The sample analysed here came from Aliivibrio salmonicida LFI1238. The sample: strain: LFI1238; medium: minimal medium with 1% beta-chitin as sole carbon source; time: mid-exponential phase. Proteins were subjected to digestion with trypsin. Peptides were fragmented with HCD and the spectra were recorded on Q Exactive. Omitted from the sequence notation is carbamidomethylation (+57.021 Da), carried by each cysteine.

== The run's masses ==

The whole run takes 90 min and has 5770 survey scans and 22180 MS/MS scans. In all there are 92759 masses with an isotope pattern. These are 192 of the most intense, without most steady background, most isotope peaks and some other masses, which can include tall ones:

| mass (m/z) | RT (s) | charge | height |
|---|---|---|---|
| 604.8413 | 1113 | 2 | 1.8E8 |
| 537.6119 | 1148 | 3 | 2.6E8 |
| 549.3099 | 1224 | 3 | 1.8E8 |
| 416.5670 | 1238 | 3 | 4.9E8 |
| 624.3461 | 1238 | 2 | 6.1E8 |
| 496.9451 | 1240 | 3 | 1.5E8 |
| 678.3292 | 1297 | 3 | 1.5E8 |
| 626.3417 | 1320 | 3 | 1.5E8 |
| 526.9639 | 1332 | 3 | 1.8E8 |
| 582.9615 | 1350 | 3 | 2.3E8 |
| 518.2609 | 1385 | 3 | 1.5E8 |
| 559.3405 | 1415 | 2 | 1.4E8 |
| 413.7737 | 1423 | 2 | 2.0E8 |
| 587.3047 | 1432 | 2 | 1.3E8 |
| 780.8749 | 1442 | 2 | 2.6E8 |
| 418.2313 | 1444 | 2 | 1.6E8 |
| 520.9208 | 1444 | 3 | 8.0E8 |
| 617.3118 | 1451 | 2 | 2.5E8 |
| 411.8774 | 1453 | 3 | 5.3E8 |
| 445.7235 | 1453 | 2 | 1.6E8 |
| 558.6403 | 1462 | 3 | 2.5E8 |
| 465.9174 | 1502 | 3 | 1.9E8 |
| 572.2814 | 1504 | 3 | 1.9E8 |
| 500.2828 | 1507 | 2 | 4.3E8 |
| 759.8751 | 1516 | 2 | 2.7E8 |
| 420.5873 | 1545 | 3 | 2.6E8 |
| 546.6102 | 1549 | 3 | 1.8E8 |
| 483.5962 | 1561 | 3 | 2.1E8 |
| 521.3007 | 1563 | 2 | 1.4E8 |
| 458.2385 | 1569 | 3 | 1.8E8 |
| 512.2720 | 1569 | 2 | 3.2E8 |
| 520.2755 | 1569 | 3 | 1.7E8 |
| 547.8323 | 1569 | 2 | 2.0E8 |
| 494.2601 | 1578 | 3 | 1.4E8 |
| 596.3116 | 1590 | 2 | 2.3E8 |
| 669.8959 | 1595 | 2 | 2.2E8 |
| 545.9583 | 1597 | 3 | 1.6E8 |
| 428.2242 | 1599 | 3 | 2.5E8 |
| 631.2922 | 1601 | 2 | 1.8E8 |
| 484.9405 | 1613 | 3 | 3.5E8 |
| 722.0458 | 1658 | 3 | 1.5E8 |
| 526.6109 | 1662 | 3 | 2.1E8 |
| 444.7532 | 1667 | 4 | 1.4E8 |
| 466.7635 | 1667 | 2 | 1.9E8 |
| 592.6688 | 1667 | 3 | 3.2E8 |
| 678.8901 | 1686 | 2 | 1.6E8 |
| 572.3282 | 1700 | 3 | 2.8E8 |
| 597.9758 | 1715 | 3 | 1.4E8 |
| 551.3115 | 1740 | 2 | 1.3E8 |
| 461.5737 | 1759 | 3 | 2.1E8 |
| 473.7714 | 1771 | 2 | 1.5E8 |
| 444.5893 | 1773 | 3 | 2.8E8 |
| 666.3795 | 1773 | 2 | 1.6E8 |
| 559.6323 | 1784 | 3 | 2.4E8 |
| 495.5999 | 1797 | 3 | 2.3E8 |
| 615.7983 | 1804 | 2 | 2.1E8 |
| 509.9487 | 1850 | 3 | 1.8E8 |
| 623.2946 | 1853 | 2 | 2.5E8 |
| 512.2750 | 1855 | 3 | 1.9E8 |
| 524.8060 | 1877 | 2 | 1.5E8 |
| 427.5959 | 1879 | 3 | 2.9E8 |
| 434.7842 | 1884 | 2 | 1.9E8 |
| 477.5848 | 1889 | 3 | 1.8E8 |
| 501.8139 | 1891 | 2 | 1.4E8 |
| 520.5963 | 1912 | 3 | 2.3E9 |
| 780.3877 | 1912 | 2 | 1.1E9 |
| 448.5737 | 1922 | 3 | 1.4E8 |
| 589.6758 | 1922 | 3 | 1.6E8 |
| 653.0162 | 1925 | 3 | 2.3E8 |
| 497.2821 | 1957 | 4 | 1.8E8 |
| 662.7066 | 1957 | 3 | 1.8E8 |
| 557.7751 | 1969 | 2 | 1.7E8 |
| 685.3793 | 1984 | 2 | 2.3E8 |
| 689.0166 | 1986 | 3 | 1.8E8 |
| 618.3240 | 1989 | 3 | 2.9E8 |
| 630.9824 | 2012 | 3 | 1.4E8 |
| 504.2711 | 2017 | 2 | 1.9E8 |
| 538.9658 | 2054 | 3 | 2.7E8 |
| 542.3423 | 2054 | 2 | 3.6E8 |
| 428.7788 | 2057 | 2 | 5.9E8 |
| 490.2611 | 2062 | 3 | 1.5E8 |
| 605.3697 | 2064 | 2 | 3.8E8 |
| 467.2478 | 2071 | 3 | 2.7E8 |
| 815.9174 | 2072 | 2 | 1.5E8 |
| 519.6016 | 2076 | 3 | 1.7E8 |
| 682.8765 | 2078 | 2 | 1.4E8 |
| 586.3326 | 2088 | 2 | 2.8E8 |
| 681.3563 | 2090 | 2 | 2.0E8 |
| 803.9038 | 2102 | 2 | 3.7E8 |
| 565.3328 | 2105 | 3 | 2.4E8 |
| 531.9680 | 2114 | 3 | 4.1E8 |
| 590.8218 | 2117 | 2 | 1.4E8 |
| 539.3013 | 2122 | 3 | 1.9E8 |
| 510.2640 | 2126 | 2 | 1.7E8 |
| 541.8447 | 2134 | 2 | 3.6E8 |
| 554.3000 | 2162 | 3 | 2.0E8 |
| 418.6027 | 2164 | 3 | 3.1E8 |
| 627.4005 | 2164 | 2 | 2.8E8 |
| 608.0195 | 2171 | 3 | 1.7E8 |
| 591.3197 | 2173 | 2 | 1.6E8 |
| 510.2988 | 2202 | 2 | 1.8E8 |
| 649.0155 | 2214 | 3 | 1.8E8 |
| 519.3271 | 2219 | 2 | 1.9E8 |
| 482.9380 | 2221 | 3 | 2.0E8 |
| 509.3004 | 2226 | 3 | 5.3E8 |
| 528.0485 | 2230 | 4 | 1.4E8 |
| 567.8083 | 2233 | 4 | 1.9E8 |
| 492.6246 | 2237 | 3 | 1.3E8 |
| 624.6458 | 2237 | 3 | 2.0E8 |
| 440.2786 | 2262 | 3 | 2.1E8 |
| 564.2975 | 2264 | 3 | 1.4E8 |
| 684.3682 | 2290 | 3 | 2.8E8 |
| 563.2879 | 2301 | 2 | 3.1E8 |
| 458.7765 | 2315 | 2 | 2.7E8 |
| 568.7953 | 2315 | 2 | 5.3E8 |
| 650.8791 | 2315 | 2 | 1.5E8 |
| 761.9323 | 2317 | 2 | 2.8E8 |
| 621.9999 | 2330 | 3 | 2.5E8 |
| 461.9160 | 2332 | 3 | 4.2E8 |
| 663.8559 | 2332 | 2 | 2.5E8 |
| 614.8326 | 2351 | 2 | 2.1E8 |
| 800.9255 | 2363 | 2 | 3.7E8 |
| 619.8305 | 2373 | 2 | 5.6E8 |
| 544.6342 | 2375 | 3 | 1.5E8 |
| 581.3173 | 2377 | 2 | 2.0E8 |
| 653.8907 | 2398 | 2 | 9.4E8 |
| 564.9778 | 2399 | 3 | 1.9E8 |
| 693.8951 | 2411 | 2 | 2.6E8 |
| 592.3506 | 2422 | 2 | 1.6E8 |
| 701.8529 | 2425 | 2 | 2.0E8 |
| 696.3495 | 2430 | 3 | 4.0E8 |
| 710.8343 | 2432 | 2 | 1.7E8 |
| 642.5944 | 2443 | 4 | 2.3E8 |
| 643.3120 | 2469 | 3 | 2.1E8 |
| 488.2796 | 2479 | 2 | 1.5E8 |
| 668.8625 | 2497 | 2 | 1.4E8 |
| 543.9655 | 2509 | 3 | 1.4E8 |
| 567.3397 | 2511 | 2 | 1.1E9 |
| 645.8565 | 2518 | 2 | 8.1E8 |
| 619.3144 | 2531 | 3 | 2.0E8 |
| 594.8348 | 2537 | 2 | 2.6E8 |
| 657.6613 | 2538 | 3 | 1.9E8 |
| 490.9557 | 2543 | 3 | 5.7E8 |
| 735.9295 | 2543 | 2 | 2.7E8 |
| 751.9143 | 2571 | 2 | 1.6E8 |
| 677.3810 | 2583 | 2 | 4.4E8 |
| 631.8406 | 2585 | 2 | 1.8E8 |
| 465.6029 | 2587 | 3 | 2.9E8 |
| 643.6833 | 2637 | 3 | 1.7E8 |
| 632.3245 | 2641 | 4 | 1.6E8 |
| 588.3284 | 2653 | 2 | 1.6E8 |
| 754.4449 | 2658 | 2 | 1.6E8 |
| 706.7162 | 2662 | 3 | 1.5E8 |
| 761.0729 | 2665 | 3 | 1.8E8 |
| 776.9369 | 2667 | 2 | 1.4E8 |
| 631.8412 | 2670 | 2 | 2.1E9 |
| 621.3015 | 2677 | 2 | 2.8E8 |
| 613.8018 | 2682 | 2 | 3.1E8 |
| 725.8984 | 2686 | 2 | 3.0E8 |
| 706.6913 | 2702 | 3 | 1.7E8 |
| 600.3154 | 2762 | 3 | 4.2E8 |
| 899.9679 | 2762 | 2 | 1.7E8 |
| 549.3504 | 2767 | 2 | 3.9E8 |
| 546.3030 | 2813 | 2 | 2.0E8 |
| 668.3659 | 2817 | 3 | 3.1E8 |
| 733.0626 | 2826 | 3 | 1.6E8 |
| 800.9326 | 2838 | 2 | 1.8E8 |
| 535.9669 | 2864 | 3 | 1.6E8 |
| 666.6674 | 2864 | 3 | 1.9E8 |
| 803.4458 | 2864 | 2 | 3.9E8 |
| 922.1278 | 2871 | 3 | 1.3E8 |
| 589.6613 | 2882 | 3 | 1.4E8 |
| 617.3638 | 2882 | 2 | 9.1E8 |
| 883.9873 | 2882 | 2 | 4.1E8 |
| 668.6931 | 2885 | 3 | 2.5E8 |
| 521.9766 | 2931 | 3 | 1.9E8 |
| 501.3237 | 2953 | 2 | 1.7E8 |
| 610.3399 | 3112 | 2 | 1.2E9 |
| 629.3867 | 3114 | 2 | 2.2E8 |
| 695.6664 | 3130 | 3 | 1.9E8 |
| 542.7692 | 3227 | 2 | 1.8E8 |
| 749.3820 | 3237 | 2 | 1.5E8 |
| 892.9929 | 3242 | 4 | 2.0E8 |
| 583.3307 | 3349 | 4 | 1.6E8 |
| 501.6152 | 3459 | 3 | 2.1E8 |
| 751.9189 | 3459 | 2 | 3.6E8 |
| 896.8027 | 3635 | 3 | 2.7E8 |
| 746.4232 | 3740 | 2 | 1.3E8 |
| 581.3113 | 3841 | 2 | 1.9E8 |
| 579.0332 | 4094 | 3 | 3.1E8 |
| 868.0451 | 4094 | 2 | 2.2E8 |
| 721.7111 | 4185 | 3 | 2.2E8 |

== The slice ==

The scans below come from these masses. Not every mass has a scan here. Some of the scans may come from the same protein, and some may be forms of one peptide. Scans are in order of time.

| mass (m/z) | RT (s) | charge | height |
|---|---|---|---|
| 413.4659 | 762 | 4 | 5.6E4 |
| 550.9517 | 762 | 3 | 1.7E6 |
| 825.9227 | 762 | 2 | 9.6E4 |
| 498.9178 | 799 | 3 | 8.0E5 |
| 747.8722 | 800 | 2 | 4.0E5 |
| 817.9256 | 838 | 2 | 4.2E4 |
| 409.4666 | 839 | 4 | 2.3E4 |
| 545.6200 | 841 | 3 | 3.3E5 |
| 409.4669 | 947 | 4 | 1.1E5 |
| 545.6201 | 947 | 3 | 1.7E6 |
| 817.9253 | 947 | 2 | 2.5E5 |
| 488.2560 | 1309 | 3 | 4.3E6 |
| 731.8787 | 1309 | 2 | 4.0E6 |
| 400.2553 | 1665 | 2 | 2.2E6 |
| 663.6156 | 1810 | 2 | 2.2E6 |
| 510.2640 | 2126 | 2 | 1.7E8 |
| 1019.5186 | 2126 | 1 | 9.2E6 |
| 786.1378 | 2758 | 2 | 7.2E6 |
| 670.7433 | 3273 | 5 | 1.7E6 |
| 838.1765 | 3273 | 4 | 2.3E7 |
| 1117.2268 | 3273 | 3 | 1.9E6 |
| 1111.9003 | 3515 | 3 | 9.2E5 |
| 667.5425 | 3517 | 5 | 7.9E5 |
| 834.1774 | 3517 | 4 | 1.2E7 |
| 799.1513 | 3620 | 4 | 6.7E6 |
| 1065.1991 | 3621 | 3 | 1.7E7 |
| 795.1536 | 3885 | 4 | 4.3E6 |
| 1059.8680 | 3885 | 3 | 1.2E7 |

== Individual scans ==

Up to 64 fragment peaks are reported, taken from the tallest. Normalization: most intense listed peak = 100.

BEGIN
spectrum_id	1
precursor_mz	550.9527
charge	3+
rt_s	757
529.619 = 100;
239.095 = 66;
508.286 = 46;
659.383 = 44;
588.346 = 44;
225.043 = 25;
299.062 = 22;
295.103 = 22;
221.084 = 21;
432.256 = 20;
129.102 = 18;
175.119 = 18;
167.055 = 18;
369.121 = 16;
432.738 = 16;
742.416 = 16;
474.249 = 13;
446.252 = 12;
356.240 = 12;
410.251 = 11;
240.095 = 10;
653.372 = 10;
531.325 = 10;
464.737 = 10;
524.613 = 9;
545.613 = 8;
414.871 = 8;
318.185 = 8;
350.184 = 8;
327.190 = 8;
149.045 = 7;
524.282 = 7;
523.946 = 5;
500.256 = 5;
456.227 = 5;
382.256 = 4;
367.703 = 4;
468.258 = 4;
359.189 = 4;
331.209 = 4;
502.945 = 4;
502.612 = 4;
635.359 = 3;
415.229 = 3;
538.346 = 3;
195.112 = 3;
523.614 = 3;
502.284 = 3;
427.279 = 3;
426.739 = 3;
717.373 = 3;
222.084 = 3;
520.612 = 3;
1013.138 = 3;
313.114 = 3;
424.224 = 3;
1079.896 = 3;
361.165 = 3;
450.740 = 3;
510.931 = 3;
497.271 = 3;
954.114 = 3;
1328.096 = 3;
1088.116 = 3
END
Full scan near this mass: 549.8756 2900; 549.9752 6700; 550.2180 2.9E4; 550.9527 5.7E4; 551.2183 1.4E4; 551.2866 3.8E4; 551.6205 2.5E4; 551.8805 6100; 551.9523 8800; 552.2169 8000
Rank 1: RGM[+15.9949]IKDQM[+15.9949]AGVTGVR
Posterior probability: 0.99
Source protein: Elongation factor G (fusA, B6ENH1)
Assigned peaks:
- y1, 175.119
- y3, 331.209
- b6-18^2+, 350.184
- b6^2+, 359.189
- b3, 361.165
- b4-64, 410.251
- y4-17, 415.229
- y4, 432.256
- a4, 446.252
- b4, 474.249
- prec-64^3+, 529.619
- y5, 531.325
- b5-64, 538.346
- y6, 588.346
- b6-64, 653.372
- y7, 659.383
- b6, 717.373
- y8-64, 742.416

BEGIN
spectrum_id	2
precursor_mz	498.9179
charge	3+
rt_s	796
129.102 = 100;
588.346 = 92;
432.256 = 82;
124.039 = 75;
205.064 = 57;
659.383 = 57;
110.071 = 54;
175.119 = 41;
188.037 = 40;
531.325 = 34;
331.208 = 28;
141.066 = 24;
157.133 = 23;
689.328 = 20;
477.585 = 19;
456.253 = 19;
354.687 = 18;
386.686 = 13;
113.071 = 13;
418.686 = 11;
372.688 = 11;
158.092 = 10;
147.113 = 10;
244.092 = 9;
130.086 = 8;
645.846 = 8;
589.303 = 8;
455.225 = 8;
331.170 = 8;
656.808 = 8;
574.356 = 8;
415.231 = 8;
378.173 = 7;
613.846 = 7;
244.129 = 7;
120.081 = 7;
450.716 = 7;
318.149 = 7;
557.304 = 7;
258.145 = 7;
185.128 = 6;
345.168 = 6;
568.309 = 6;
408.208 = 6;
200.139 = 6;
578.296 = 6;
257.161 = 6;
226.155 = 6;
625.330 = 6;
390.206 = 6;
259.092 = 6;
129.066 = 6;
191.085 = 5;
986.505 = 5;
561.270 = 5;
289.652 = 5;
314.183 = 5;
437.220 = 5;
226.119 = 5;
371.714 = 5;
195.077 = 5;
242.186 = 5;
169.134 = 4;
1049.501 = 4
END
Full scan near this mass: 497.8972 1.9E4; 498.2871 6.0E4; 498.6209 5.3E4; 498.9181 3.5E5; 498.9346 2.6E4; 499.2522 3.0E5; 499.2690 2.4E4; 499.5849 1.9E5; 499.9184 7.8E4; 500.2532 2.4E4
Against scan 1, the neutral mass is about 156.10 Da lighter. The peaks in common include that scan's y1, y3, y4, y5, y6 and y7. Moved by the same mass: that scan's b3 to 205.064 (b2 here), b4 to 318.149 (b3 here), b6 to 561.270 (b5 here).
Rank 1: GM[+15.9949]IKDQM[+15.9949]AGVTGVR
Posterior probability: 0.99
Source protein: Elongation factor G (fusA, B6ENH1)
Assigned peaks:
- AG internal, 129.066
- b2-64, 141.066
- y1-17, 158.092
- y1, 175.119
- b2, 205.064
- IK internal, 242.186
- DQ internal, 244.092
- KD internal, 244.129
- y2-17, 257.161
- GVT internal, 258.145
- y3-17, 314.183
- b3, 318.149
- y3, 331.208
- b6^2+, 345.168
- y4-17, 415.231
- b7^2+, 418.686
- y4, 432.256
- prec-64^3+, 477.585
- y5, 531.325
- y11-64^2+, 557.304
- b5, 561.270
- y6, 588.346
- y11^2+, 589.303
- y12-64^2+, 613.846
- b6-64, 625.330
- y12^2+, 645.846
- y7, 659.383
- b6, 689.328
- y10, 1049.501

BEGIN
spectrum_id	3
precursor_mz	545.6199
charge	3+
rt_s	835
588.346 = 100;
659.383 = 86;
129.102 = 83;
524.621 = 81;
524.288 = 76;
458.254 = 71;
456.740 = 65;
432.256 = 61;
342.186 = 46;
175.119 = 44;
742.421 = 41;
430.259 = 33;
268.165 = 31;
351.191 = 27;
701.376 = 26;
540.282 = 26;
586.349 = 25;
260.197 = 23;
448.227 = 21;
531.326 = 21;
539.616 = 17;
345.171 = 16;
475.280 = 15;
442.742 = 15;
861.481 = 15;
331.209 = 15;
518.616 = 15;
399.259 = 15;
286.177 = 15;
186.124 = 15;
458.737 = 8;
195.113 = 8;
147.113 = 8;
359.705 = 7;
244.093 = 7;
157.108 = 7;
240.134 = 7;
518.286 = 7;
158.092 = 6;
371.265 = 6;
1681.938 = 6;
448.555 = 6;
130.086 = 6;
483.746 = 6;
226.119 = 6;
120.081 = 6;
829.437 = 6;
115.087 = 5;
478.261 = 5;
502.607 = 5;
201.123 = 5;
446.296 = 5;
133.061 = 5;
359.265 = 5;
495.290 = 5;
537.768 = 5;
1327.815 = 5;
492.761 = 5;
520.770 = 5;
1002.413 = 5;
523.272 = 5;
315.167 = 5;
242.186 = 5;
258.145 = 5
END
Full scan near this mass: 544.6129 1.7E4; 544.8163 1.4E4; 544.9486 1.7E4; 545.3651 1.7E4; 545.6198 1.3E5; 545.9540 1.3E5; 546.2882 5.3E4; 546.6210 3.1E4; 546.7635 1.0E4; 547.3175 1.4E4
Against scan 1, the neutral mass is about 16.00 Da lighter. The peaks in common include that scan's y1, y3, y4, y5, y6 and y7. Shifted by that mass, divided by the ion's charge: that scan's b3 to 345.171, b4 to 458.254, b6 to 701.376, b6^2+ to 351.191.
Rank 1: RGMIKDQM[+15.9949]AGVTGVR
Posterior probability: 0.99
Source protein: Elongation factor G (fusA, B6ENH1)
Assigned peaks:
- y1-18, 157.108
- y1-17, 158.092
- y1, 175.119
- VT internal, 201.123
- GVT-18 internal, 240.134
- IK internal, 242.186
- DQ internal, 244.093
- GVT internal, 258.145
- GVTG internal, 315.167
- y3, 331.209
- b6-18^2+, 342.186
- b3, 345.171
- b6^2+, 351.191
- a4, 430.259
- y4, 432.256
- b4, 458.254
- y9-18^2+, 458.737
- prec-64^3+, 524.288
- prec-64^3+ isotope, 524.621
- y5, 531.326
- prec-18^3+, 539.616
- b5, 586.349
- y6, 588.346
- y7, 659.383
- b6, 701.376
- y8-64, 742.421
- b7, 829.437

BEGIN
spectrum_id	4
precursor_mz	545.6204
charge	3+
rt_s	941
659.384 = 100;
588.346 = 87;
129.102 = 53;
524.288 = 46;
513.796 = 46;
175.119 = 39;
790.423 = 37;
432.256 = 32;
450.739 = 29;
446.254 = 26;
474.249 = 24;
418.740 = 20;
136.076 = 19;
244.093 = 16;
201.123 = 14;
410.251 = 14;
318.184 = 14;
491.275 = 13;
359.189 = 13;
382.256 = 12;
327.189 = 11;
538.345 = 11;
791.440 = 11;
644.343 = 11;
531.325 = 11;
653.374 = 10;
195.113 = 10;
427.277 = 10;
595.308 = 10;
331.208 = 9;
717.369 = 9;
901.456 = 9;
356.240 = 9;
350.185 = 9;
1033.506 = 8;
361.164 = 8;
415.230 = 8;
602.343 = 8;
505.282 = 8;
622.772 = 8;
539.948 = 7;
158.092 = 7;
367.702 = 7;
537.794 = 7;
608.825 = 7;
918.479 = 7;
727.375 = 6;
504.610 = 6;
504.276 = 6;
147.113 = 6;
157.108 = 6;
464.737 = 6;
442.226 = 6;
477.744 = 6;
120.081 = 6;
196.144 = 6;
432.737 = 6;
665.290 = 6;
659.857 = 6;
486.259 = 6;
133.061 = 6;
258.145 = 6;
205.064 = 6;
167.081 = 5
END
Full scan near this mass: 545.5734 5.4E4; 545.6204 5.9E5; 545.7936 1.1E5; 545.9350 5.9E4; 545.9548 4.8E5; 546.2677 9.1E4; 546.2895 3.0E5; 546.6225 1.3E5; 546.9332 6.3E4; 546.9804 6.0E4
The same precursor as scan 3, but 2 min later. A modification may sit on another residue here, which would move the fragments between the two sites. Shared peaks include scan 3's y1, y3, y4, y5, y6 and y7.
Rank 1: RGM[+15.9949]IKDQMAGVTGVR
Posterior probability: 0.99
Source protein: Elongation factor G (fusA, B6ENH1)
Assigned peaks:
- y1-18, 157.108
- y1-17, 158.092
- y1, 175.119
- VT internal, 201.123
- GM[+15.9949] internal, 205.064
- DQ internal, 244.093
- GVT internal, 258.145
- y3, 331.208
- b6-18^2+, 350.185
- b6^2+, 359.189
- b3, 361.164
- b4-64, 410.251
- y4-17, 415.230
- y4, 432.256
- a4, 446.254
- y9-18^2+, 450.739
- b4, 474.249
- prec-64^3+, 524.288
- y5, 531.325
- b5-64, 538.345
- prec-17^3+, 539.948
- y6, 588.346
- b5, 602.343
- b6-64, 653.374
- y7, 659.384
- b6, 717.369
- y8, 790.423
- y9-17, 901.456
- y9, 918.479
- y10, 1033.506

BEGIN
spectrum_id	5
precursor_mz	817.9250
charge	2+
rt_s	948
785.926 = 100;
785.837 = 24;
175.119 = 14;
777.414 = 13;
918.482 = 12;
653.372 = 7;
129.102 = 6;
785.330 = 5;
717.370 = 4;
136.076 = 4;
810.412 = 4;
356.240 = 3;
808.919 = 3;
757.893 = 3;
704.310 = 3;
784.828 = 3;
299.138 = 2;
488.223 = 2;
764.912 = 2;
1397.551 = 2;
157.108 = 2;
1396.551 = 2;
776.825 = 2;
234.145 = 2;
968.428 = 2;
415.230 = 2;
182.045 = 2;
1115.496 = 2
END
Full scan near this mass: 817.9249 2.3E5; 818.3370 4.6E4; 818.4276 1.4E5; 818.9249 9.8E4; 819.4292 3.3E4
Same neutral mass as scan 4, in a different charge state and at about the same time. Shared peaks include that scan's b6, y1 and y9.
Rank 1: RGM[+15.9949]IKDQMAGVTGVR
Posterior probability: 0.60
Could also be: none of these (0.40)
Source protein: Elongation factor G (fusA, B6ENH1), if the peptide is right
Assigned peaks:
- y1-18, 157.108
- y1, 175.119
- y4-17, 415.230
- b6-64, 653.372
- b6, 717.370
- prec-64^2+, 785.926
- prec-18^2+, 808.919
- y9, 918.482

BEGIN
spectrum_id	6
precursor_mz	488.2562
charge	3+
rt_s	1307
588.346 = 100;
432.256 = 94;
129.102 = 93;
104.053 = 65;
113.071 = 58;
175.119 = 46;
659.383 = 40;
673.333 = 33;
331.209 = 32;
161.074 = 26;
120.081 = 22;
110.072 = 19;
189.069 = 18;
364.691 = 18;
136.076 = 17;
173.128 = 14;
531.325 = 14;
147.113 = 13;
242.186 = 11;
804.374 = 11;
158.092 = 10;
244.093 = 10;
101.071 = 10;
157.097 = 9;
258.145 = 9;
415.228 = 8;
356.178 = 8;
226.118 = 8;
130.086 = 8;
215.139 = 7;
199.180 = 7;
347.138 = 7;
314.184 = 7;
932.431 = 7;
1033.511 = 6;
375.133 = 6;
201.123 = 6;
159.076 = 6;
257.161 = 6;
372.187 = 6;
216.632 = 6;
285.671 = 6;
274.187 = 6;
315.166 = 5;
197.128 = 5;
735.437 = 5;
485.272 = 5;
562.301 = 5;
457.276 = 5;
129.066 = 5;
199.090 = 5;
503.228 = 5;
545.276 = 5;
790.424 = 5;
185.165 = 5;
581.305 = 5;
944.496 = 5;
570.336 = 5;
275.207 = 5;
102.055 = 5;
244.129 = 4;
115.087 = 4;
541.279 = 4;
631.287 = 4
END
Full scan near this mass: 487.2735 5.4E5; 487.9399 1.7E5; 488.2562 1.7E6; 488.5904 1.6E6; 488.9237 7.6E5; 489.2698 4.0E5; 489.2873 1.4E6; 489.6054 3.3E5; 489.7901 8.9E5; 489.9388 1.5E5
Against scan 2, the neutral mass is about 31.99 Da lighter. Recurring here: that scan's y1, y3, y4, y5, y6 and y7.
Rank 1: GMIKDQMAGVTGVR
Posterior probability: 0.99
Source protein: Elongation factor G (fusA, B6ENH1)
Assigned peaks:
- immonium Q, 101.071
- immonium M, 104.053
- AG internal, 129.066
- GV-28 internal, 129.102
- GV internal, 157.097
- y1-17, 158.092
- TG internal, 159.076
- a2, 161.074
- VT-28 internal, 173.128
- y1, 175.119
- b2, 189.069
- VT internal, 201.123
- y4^2+, 216.632
- IK internal, 242.186
- DQ internal, 244.093
- KD internal, 244.129
- y2-17, 257.161
- GVT internal, 258.145
- y2, 274.187
- y6-18^2+, 285.671
- y3-17, 314.184
- GVTG internal, 315.166
- y3, 331.209
- KDQ internal, 372.187
- DQM internal, 375.133
- y4-17, 415.228
- y4, 432.256
- IKDQ internal, 485.272
- KDQM internal, 503.228
- y5, 531.325
- b5, 545.276
- y6-18, 570.336
- y11^2+, 581.305
- y6, 588.346
- y7, 659.383
- b6, 673.333
- y8, 790.424
- b7, 804.374
- b9, 932.431
- y10, 1033.511

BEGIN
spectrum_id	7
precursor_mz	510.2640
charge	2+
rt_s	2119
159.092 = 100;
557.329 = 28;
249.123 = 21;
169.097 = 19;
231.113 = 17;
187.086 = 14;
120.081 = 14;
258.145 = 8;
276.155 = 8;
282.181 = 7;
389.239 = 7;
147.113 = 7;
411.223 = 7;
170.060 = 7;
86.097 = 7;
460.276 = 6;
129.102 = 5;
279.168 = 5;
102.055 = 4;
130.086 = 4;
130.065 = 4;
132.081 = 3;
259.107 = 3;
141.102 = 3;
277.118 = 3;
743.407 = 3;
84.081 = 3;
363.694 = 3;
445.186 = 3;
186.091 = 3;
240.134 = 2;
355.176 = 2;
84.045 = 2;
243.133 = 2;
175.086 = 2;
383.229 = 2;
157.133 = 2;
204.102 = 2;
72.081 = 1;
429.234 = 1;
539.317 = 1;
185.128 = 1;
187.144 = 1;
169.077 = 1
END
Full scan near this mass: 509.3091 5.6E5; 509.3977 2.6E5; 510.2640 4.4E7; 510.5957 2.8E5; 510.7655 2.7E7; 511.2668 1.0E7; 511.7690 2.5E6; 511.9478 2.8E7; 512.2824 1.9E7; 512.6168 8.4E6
Rank 1: EFWPAIEK
Posterior probability: 0.99
Source protein: Elongation factor G (fusA, B6ENH1)
Assigned peaks:
- immonium E-18, 84.045
- immonium K-17, 84.081
- immonium L/I, 86.097
- a1, 102.055
- immonium F, 120.081
- y1-18, 129.102
- y1-17, 130.086
- PA-28 internal, 141.102
- y1, 147.113
- AI-28 internal, 157.133
- immonium W, 159.092
- PA internal, 169.097
- AI internal, 185.128
- IE internal, 243.133
- a2, 249.123
- y2-18, 258.145
- b2-18, 259.107
- y2, 276.155
- b2, 277.118
- y5^2+, 279.168
- PAI internal, 282.181
- WPA internal, 355.176
- y6-17^2+, 363.694
- y3, 389.239
- PAIE internal, 411.223
- b3-18, 445.186
- y4, 460.276
- y5-18, 539.317
- y5, 557.329
- y6, 743.407

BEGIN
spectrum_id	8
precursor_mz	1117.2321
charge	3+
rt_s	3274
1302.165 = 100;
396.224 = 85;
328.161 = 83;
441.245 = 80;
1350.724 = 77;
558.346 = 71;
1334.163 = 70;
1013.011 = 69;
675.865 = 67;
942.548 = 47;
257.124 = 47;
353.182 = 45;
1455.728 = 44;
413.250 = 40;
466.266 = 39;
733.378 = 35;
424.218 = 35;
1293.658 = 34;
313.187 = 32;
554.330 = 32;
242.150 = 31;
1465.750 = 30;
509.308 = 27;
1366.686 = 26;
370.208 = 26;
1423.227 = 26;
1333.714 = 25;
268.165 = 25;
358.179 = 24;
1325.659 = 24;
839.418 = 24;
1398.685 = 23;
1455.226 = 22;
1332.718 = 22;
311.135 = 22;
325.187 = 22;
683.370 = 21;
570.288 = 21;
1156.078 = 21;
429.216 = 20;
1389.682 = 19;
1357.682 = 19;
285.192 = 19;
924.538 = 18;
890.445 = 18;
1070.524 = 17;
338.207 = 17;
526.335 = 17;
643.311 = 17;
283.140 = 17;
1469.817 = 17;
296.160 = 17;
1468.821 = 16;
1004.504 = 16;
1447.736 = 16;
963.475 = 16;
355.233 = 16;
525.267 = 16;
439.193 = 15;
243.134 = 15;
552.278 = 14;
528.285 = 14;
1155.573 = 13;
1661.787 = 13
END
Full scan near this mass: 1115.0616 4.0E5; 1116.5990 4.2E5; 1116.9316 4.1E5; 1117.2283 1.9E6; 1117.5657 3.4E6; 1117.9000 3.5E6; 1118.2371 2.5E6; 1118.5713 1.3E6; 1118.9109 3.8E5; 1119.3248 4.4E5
Rank 1: AGAQLLEPIM[+15.9949]AVDVFTPDDHVGDVIGDLNRR
Posterior probability: 0.90
Source protein: Elongation factor G (fusA, B6ENH1)
Assigned peaks:
- QL internal, 242.150
- LE internal, 243.134
- GAQ internal, 257.124
- b4-17, 311.135
- AQL internal, 313.187
- b4, 328.161
- QLL internal, 355.233
- PIM[+15.9949] internal, 358.179
- GAQL internal, 370.208
- a5, 413.250
- b5-17, 424.218
- PIM[+15.9949]A internal, 429.216
- b5, 441.245
- a6, 526.335
- PIM[+15.9949]AV internal, 528.285
- b6, 554.330
- y4, 558.346
- PIM[+15.9949]AVD internal, 643.311
- y12^2+, 675.865
- b7, 683.370
- y13^2+, 733.378
- y15^2+, 839.418
- y8-18, 924.538
- y8, 942.548
- y17^2+, 963.475
- y18-17^2+, 1004.504
- y18^2+, 1013.011
- y19^2+, 1070.524
- y21^2+, 1155.573
- y21^2+ isotope, 1156.078
- y24-64^2+, 1302.165
- y12-18, 1332.718
- y12-18 isotope, 1333.714
- y24^2+, 1334.163
- y12, 1350.724
- y25-64^2+, 1366.686
- y25-18^2+, 1389.682
- y25^2+, 1398.685
- y26-64^2+, 1423.227
- y13-18, 1447.736
- y26^2+, 1455.226
- y26^2+ isotope, 1455.728
- y13, 1465.750

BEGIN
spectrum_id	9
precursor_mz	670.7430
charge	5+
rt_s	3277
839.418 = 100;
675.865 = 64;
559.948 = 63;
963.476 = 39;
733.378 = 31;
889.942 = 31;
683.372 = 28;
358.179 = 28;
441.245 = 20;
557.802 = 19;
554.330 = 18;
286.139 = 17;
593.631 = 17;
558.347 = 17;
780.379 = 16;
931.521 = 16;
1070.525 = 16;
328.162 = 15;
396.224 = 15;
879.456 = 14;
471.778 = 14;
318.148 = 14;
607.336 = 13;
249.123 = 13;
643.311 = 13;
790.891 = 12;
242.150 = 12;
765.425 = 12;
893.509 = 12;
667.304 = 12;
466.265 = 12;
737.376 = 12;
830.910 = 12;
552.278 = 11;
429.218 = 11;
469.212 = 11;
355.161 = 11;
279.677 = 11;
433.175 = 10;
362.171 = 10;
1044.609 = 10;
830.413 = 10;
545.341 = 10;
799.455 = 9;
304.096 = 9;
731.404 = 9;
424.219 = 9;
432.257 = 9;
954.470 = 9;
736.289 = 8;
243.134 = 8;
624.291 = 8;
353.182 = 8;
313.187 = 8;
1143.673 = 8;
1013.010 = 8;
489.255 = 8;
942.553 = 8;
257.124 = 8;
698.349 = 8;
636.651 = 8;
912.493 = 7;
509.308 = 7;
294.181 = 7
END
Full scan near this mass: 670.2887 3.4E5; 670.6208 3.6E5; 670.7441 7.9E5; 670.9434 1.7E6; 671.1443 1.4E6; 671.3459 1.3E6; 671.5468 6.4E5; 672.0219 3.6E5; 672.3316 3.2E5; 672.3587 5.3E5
Same neutral mass as scan 8, in a different charge state and at about the same time. Recurring here: scan 8's y4, y8, y12^2+, y13^2+, y15^2+, y17^2+, y18^2+ and y19^2+.
Rank 1: AGAQLLEPIM[+15.9949]AVDVFTPDDHVGDVIGDLNRR
Posterior probability: 0.99
Source protein: Elongation factor G (fusA, B6ENH1)
Assigned peaks:
- QL internal, 242.150
- LE internal, 243.134
- FT internal, 249.123
- GAQ internal, 257.124
- y4^2+, 279.677
- AVD internal, 286.139
- AQL internal, 313.187
- M[+15.9949]AV internal, 318.148
- b4, 328.162
- PIM[+15.9949] internal, 358.179
- DVF internal, 362.171
- b5-17, 424.219
- PIM[+15.9949]A internal, 429.218
- M[+15.9949]AVD internal, 433.175
- b5, 441.245
- y8^2+, 471.778
- y13^3+, 489.255
- b6, 554.330
- y10^2+, 557.802
- y4, 558.347
- y15^3+, 559.948
- y16^3+, 593.631
- y11^2+, 607.336
- PIM[+15.9949]AVD internal, 643.311
- y12^2+, 675.865
- b7, 683.372
- y13^2+, 733.378
- y14^2+, 790.891
- y15-18^2+, 830.413
- y15-17^2+, 830.910
- y15^2+, 839.418
- y16^2+, 889.942
- b9, 893.509
- y8, 942.553
- y17-18^2+, 954.470
- y17^2+, 963.476
- y18^2+, 1013.010
- y19^2+, 1070.525

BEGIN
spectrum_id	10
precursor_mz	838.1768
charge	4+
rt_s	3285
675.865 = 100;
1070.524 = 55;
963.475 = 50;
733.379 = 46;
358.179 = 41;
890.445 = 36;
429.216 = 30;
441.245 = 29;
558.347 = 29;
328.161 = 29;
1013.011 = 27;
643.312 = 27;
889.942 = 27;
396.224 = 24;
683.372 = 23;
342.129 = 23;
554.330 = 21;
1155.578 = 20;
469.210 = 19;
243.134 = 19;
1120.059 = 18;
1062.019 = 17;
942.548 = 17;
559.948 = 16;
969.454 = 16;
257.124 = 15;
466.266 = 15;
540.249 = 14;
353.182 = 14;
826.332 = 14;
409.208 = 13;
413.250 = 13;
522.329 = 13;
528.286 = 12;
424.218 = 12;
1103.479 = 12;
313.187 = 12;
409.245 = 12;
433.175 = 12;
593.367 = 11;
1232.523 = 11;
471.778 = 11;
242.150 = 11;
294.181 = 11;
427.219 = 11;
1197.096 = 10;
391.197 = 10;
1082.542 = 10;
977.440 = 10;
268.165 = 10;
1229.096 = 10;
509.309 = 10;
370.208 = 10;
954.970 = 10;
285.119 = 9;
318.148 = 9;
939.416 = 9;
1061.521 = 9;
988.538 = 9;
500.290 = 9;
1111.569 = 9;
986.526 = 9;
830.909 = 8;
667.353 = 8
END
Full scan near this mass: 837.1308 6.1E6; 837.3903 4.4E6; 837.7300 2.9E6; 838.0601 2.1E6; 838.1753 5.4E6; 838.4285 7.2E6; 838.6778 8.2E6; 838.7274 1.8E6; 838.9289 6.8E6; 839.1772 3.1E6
The same neutral mass as scan 9, at another charge and at about the same time. The peaks in common include scan 9's y8^2+, y12^2+, y13^2+, y15^3+, y16^2+, y17^2+, y18^2+ and y19^2+.
Rank 1: AGAQLLEPIM[+15.9949]AVDVFTPDDHVGDVIGDLNRR
Posterior probability: 0.99
Source protein: Elongation factor G (fusA, B6ENH1)
Assigned peaks:
- QL internal, 242.150
- LE internal, 243.134
- GAQ internal, 257.124
- AQL internal, 313.187
- M[+15.9949]AV internal, 318.148
- b4, 328.161
- PIM[+15.9949] internal, 358.179
- GAQL internal, 370.208
- a5, 413.250
- b5-17, 424.218
- PIM[+15.9949]A internal, 429.216
- M[+15.9949]AVD internal, 433.175
- b5, 441.245
- y8^2+, 471.778
- PIM[+15.9949]AV internal, 528.286
- b6, 554.330
- y4, 558.347
- y15^3+, 559.948
- PIM[+15.9949]AVD internal, 643.312
- y12-17^2+, 667.353
- y12^2+, 675.865
- b7, 683.372
- y13^2+, 733.379
- y15-17^2+, 830.909
- y16^2+, 889.942
- y16^2+ isotope, 890.445
- y8, 942.548
- y17-17^2+, 954.970
- y17^2+, 963.475
- y18^2+, 1013.011
- y19-18^2+, 1061.521
- y19-17^2+, 1062.019
- y19^2+, 1070.524
- y20^2+, 1120.059
- y21^2+, 1155.578
- y22-64^2+, 1197.096
- y22^2+, 1229.096

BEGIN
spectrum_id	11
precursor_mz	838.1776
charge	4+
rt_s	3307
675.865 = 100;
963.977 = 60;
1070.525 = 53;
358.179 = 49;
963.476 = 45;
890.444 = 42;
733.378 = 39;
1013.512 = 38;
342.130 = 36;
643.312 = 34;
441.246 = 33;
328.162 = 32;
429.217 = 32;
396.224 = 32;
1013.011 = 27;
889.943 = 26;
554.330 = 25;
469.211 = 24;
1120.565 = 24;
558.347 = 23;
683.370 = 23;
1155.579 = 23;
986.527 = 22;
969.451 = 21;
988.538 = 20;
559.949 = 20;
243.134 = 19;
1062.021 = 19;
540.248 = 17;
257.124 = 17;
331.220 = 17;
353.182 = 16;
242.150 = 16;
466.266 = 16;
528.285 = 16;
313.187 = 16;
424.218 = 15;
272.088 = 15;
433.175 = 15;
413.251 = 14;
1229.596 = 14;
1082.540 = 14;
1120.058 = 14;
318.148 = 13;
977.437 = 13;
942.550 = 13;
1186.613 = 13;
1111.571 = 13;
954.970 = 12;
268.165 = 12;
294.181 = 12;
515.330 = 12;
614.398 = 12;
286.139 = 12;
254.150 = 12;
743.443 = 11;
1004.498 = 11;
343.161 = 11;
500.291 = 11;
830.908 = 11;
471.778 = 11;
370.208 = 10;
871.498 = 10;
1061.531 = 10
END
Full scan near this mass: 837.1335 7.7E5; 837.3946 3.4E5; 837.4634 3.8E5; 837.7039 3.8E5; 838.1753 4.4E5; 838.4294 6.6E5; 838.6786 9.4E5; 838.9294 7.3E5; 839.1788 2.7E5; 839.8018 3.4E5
Same neutral mass as scan 9, at another charge. The peaks in common include scan 9's y8^2+, y12^2+, y13^2+, y15^3+, y16^2+, y17^2+, y18^2+ and y19^2+.
Rank 1: AGAQLLEPIM[+15.9949]AVDVFTPDDHVGDVIGDLNRR
Posterior probability: 0.99
Source protein: Elongation factor G (fusA, B6ENH1)
Assigned peaks:
- QL internal, 242.150
- LE internal, 243.134
- GAQ internal, 257.124
- AVD internal, 286.139
- AQL internal, 313.187
- M[+15.9949]AV internal, 318.148
- b4, 328.162
- y2, 331.220
- DLN internal, 343.161
- PIM[+15.9949] internal, 358.179
- GAQL internal, 370.208
- a5, 413.251
- b5-17, 424.218
- PIM[+15.9949]A internal, 429.217
- M[+15.9949]AVD internal, 433.175
- b5, 441.246
- y8^2+, 471.778
- PIM[+15.9949]AV internal, 528.285
- b6, 554.330
- y4, 558.347
- y15^3+, 559.949
- PIM[+15.9949]AVD internal, 643.312
- y12^2+, 675.865
- b7, 683.370
- y13^2+, 733.378
- y15-17^2+, 830.908
- y16^2+, 889.943
- y16^2+ isotope, 890.444
- y8, 942.550
- y17-17^2+, 954.970
- y17^2+, 963.476
- y17^2+ isotope, 963.977
- y18-17^2+, 1004.498
- y18^2+, 1013.011
- y18^2+ isotope, 1013.512
- y19^2+, 1070.525
- y20^2+, 1120.058
- y20^2+ isotope, 1120.565
- y21^2+, 1155.579

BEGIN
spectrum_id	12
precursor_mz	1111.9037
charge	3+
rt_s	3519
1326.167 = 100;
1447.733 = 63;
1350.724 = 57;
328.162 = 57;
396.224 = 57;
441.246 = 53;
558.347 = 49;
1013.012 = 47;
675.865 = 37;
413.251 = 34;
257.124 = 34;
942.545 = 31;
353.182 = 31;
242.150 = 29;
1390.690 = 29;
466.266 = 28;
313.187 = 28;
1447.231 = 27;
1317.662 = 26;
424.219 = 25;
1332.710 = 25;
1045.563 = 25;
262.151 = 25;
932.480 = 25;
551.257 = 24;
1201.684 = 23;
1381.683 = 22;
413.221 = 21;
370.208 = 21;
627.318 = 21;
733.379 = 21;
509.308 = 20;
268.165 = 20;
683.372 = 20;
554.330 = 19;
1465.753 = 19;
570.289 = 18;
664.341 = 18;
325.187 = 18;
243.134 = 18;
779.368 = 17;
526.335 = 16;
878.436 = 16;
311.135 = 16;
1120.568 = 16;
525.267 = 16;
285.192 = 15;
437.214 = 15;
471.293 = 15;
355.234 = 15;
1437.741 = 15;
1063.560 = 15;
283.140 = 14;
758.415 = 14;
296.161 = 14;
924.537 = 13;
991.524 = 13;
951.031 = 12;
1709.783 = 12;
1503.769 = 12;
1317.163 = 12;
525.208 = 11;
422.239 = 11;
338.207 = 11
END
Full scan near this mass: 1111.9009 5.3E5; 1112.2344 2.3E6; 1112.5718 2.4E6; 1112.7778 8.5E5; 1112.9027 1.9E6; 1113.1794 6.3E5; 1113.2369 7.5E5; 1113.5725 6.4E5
Relative to scan 8, this peptide measures about 15.99 Da lighter. Recurring here: that scan's b7, y4, y8, y12, y12^2+, y13, y13^2+ and y18^2+. Moved by the same mass, divided by the ion's charge: scan 8's y24^2+ to 1326.167, y25^2+ to 1390.690, y26^2+ to 1447.231.
Rank 1: AGAQLLEPIMAVDVFTPDDHVGDVIGDLNRR
Posterior probability: 0.90
Source protein: Elongation factor G (fusA, B6ENH1)
Assigned peaks:
- QL internal, 242.150
- LE internal, 243.134
- GAQ internal, 257.124
- b4-17, 311.135
- AQL internal, 313.187
- b4, 328.162
- QLL internal, 355.234
- GAQL internal, 370.208
- PIMA internal, 413.221
- a5, 413.251
- y7^2+, 422.239
- b5-17, 424.219
- b5, 441.246
- a6, 526.335
- b6, 554.330
- y4, 558.347
- PIMAVD internal, 627.318
- y12^2+, 675.865
- b7, 683.372
- y13^2+, 733.379
- y8-18, 924.537
- y8, 942.545
- y18^2+, 1013.012
- y24-18^2+, 1317.163
- y24-17^2+, 1317.662
- y24^2+, 1326.167
- y12-18, 1332.710
- y12, 1350.724
- y25-18^2+, 1381.683
- y25^2+, 1390.690
- y26^2+, 1447.231
- y13-18, 1447.733
- y13, 1465.753
- y27^2+, 1503.769

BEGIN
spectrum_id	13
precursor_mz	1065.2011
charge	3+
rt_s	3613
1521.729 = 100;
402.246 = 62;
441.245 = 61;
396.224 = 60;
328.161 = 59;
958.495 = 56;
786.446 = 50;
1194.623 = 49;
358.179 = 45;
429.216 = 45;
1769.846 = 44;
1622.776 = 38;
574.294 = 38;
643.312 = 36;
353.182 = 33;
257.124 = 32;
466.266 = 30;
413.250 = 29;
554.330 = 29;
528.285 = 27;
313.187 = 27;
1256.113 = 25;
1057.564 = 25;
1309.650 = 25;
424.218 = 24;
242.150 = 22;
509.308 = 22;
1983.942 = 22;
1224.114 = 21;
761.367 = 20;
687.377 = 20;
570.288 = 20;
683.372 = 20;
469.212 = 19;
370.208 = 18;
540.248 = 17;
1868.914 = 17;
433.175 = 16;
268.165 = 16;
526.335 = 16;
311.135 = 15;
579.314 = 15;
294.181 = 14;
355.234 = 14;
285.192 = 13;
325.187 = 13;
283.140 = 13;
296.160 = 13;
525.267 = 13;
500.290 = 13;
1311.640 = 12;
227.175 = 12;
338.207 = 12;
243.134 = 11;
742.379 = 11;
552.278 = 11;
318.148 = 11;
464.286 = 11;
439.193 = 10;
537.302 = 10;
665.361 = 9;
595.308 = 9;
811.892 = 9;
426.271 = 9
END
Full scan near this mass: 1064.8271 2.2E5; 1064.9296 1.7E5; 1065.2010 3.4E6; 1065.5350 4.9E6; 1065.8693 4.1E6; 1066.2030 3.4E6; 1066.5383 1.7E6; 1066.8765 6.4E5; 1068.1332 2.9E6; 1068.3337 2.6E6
Relative to scan 8, the neutral mass is about 156.09 Da lighter. Shared peaks include scan 8's b4, b5, b6 and b7. Shifted by that mass, divided by the ion's charge: that scan's y4 to 402.246 (y3 here), y8 to 786.446 (y7 here), y12 to 1194.623 (y11 here), y13 to 1309.650 (y12 here), y15^2+ to 761.367 (y14^2+ here).
Rank 1: AGAQLLEPIM[+15.9949]AVDVFTPDDHVGDVIGDLNR
Posterior probability: 0.99
Source protein: Elongation factor G (fusA, B6ENH1)
Assigned peaks:
- LL internal, 227.175
- QL internal, 242.150
- LE internal, 243.134
- GAQ internal, 257.124
- b4-17, 311.135
- AQL internal, 313.187
- M[+15.9949]AV internal, 318.148
- b4, 328.161
- QLL internal, 355.234
- PIM[+15.9949] internal, 358.179
- GAQL internal, 370.208
- y3, 402.246
- a5, 413.250
- b5-17, 424.218
- AQLL internal, 426.271
- PIM[+15.9949]A internal, 429.216
- M[+15.9949]AVD internal, 433.175
- b5, 441.245
- a6, 526.335
- PIM[+15.9949]AV internal, 528.285
- b6-17, 537.302
- b6, 554.330
- y5, 574.294
- PIM[+15.9949]AVD internal, 643.312
- b7-18, 665.361
- b7, 683.372
- y6, 687.377
- y14^2+, 761.367
- y7, 786.446
- y15^2+, 811.892
- y9, 958.495
- y10, 1057.564
- y11, 1194.623
- y23-64^2+, 1224.114
- y23^2+, 1256.113
- y12, 1309.650
- y24-18^2+, 1311.640
- y14, 1521.729
- y15, 1622.776
- y16, 1769.846
- y17, 1868.914
- y18, 1983.942

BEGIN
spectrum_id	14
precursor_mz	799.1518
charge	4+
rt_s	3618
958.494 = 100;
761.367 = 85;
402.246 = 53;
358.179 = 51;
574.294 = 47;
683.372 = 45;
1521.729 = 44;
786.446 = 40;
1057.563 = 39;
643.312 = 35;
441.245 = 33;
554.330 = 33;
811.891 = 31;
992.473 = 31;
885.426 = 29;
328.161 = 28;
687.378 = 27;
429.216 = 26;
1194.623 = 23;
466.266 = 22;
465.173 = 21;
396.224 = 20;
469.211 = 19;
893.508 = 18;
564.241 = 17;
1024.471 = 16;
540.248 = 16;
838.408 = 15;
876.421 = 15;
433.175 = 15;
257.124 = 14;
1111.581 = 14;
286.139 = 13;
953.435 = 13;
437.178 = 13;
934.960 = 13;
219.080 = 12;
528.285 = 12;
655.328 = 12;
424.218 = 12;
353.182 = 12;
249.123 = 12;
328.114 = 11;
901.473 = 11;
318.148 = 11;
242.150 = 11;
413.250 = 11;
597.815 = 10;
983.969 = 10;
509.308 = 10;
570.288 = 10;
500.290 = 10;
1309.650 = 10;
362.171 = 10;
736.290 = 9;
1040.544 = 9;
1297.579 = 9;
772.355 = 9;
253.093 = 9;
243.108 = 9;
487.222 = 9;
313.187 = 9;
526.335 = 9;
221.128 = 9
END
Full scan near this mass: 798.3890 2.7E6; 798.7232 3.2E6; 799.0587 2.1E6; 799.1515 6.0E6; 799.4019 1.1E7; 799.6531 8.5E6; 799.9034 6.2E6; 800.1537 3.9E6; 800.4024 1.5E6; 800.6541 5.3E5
The same neutral mass as scan 13, at another charge and at about the same time. Shared peaks include scan 13's y7, y9, y10, y11, y12, y14, y14^2+ and y15^2+.
Rank 1: AGAQLLEPIM[+15.9949]AVDVFTPDDHVGDVIGDLNR
Posterior probability: 0.99
Source protein: Elongation factor G (fusA, B6ENH1)
Assigned peaks:
- M[+15.9949]A internal, 219.080
- FT-28 internal, 221.128
- QL internal, 242.150
- FT internal, 249.123
- DH internal, 253.093
- GAQ internal, 257.124
- AVD internal, 286.139
- AQL internal, 313.187
- M[+15.9949]AV internal, 318.148
- PDD internal, 328.114
- b4, 328.161
- PIM[+15.9949] internal, 358.179
- DVF internal, 362.171
- y3, 402.246
- a5, 413.250
- b5-17, 424.218
- PIM[+15.9949]A internal, 429.216
- M[+15.9949]AVD internal, 433.175
- b5, 441.245
- PDDH internal, 465.173
- EPIM[+15.9949] internal, 487.222
- a6, 526.335
- PIM[+15.9949]AV internal, 528.285
- b6, 554.330
- PDDHV internal, 564.241
- y5, 574.294
- y11^2+, 597.815
- PIM[+15.9949]AVD internal, 643.312
- y12^2+, 655.328
- b7, 683.372
- y6, 687.378
- y14^2+, 761.367
- y7, 786.446
- y15^2+, 811.891
- y16-18^2+, 876.421
- y16^2+, 885.426
- b9, 893.508
- y8, 901.473
- y17^2+, 934.960
- y9, 958.494
- y18-17^2+, 983.969
- y18^2+, 992.473
- b10, 1040.544
- y10, 1057.563
- b11, 1111.581
- y11, 1194.623
- y12, 1309.650
- y14, 1521.729
Looks chimeric with: AGNVSAQQVIQSWADADWFTAK, charge 3, m/z 798.39; its peaks: b3 243.108, y4 466.266, y7 838.408, y8 953.435, y9 1024.471, y11 1297.579

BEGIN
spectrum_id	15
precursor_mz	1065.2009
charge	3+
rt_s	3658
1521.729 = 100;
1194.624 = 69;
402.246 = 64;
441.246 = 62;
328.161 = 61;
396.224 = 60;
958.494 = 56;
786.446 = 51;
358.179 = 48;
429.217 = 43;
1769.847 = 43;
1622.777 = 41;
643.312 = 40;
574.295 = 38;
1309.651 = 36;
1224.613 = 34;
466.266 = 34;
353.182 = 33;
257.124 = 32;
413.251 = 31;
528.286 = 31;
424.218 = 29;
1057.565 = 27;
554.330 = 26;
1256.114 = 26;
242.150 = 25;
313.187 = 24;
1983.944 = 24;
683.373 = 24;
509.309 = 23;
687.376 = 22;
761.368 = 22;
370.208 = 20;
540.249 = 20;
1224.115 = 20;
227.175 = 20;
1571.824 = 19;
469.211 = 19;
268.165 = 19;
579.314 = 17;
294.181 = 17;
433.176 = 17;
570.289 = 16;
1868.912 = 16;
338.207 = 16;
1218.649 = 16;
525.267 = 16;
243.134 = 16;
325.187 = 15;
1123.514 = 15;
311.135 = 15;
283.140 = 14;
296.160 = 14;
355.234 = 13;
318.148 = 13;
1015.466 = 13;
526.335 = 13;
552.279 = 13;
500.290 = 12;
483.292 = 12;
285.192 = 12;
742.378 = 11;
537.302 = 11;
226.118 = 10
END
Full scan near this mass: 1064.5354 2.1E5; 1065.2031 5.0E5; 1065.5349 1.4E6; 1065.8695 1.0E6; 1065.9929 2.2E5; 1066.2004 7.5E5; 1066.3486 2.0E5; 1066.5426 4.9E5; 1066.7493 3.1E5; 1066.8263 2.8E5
Same precursor as scan 13. The peaks in common include that scan's y12, y14, y14^2+, y15, y16, y17, y18 and y23^2+.
Rank 1: AGAQLLEPIM[+15.9949]AVDVFTPDDHVGDVIGDLNR
Posterior probability: 0.99
Source protein: Elongation factor G (fusA, B6ENH1)
Assigned peaks:
- LL internal, 227.175
- QL internal, 242.150
- LE internal, 243.134
- GAQ internal, 257.124
- b4-17, 311.135
- AQL internal, 313.187
- M[+15.9949]AV internal, 318.148
- b4, 328.161
- QLL internal, 355.234
- PIM[+15.9949] internal, 358.179
- GAQL internal, 370.208
- y3, 402.246
- a5, 413.251
- b5-17, 424.218
- PIM[+15.9949]A internal, 429.217
- M[+15.9949]AVD internal, 433.176
- b5, 441.246
- a6, 526.335
- PIM[+15.9949]AV internal, 528.286
- b6-17, 537.302
- b6, 554.330
- y5, 574.295
- PIM[+15.9949]AVD internal, 643.312
- b7, 683.373
- y6, 687.376
- y14^2+, 761.368
- y7, 786.446
- y9, 958.494
- y10, 1057.565
- y11, 1194.624
- y23-64^2+, 1224.115
- y23-64^2+ isotope, 1224.613
- y23^2+, 1256.114
- y12, 1309.651
- y14, 1521.729
- b15, 1571.824
- y15, 1622.777
- y16, 1769.847
- y17, 1868.912
- y18, 1983.944

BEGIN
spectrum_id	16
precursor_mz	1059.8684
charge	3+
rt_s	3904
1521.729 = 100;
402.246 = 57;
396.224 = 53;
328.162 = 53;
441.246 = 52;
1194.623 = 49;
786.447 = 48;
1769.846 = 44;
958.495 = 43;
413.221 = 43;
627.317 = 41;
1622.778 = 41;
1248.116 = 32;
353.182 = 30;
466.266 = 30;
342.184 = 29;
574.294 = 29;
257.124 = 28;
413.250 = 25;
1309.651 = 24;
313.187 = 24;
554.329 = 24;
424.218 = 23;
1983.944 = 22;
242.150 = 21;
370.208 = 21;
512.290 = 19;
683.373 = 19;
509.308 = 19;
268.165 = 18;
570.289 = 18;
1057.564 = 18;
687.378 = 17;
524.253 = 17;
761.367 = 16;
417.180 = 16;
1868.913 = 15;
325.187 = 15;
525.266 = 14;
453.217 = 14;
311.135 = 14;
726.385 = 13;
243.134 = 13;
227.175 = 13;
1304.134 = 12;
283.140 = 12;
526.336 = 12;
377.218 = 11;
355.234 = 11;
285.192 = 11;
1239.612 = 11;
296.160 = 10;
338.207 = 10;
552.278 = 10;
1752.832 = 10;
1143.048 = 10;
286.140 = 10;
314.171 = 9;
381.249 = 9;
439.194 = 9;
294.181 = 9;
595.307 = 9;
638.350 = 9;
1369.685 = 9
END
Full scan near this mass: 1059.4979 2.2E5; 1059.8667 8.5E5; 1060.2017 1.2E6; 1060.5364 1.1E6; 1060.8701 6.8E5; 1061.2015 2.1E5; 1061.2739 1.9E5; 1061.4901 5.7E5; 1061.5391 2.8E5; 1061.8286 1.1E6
Compared with scan 14, the neutral mass is about 15.99 Da lighter. The peaks in common include that scan's y6, y7, y9, y10, y11, y12, y14 and y14^2+.
Rank 1: AGAQLLEPIMAVDVFTPDDHVGDVIGDLNR
Posterior probability: 0.99
Source protein: Elongation factor G (fusA, B6ENH1)
Assigned peaks:
- LL internal, 227.175
- QL internal, 242.150
- LE internal, 243.134
- GAQ internal, 257.124
- AVD internal, 286.140
- b4-17, 311.135
- AQL internal, 313.187
- VDV internal, 314.171
- b4, 328.162
- PIM internal, 342.184
- QLL internal, 355.234
- GAQL internal, 370.208
- y3, 402.246
- PIMA internal, 413.221
- a5, 413.250
- MAVD internal, 417.180
- b5-17, 424.218
- b5, 441.246
- PIMAV internal, 512.290
- a6, 526.336
- b6, 554.329
- y5, 574.294
- PIMAVD internal, 627.317
- b7, 683.373
- y6, 687.378
- y14^2+, 761.367
- y7, 786.447
- y9, 958.495
- y10, 1057.564
- y21^2+, 1143.048
- y11, 1194.623
- y23-17^2+, 1239.612
- y23^2+, 1248.116
- y24-17^2+, 1304.134
- y12, 1309.651
- y14, 1521.729
- y15, 1622.778
- y16-17, 1752.832
- y16, 1769.846

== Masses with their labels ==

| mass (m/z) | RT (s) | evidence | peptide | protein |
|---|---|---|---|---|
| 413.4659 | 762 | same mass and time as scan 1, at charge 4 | RGM[+15.9949]IKDQM[+15.9949]AGVTGVR | fusA |
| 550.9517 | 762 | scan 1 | RGM[+15.9949]IKDQM[+15.9949]AGVTGVR | fusA |
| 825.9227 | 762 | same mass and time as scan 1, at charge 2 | RGM[+15.9949]IKDQM[+15.9949]AGVTGVR | fusA |
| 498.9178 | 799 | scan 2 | GM[+15.9949]IKDQM[+15.9949]AGVTGVR | fusA |
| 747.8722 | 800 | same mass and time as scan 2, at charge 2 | GM[+15.9949]IKDQM[+15.9949]AGVTGVR | fusA |
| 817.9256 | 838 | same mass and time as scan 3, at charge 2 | RGMIKDQM[+15.9949]AGVTGVR | fusA |
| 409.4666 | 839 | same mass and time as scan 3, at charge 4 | RGMIKDQM[+15.9949]AGVTGVR | fusA |
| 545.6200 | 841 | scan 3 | RGMIKDQM[+15.9949]AGVTGVR | fusA |
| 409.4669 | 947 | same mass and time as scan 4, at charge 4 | RGM[+15.9949]IKDQMAGVTGVR | fusA |
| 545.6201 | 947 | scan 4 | RGM[+15.9949]IKDQMAGVTGVR | fusA |
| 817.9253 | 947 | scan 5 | RGM[+15.9949]IKDQMAGVTGVR (uncertain) | fusA, if the peptide is right |
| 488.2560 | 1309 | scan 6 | GMIKDQMAGVTGVR | fusA |
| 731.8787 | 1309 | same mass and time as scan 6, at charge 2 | GMIKDQMAGVTGVR | fusA |
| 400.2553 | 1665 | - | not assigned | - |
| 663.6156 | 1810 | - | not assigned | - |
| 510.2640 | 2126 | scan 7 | EFWPAIEK | fusA |
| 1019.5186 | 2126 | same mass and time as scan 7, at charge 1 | EFWPAIEK | fusA |
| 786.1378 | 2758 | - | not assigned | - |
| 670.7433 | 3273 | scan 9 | AGAQLLEPIM[+15.9949]AVDVFTPDDHVGDVIGDLNRR | fusA |
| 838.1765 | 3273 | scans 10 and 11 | AGAQLLEPIM[+15.9949]AVDVFTPDDHVGDVIGDLNRR | fusA |
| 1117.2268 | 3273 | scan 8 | AGAQLLEPIM[+15.9949]AVDVFTPDDHVGDVIGDLNRR | fusA |
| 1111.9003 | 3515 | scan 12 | AGAQLLEPIMAVDVFTPDDHVGDVIGDLNRR | fusA |
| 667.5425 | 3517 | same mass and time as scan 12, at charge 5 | AGAQLLEPIMAVDVFTPDDHVGDVIGDLNRR | fusA |
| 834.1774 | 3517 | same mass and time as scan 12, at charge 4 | AGAQLLEPIMAVDVFTPDDHVGDVIGDLNRR | fusA |
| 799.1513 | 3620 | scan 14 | AGAQLLEPIM[+15.9949]AVDVFTPDDHVGDVIGDLNR | fusA |
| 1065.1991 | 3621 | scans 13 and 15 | AGAQLLEPIM[+15.9949]AVDVFTPDDHVGDVIGDLNR | fusA |
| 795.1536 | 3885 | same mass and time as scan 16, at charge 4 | AGAQLLEPIMAVDVFTPDDHVGDVIGDLNR | fusA |
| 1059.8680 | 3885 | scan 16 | AGAQLLEPIMAVDVFTPDDHVGDVIGDLNR | fusA |

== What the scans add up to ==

- Scans 1, 2, 3, 4, 6, 7, 8, 9, 10, 11, 12, 13, 14, 15 and 16: 5 peptides of Elongation factor G (fusA, B6ENH1). These scans cover residues 533-540 and 593-638 of its 694 residues. Scan 5 may belong here too.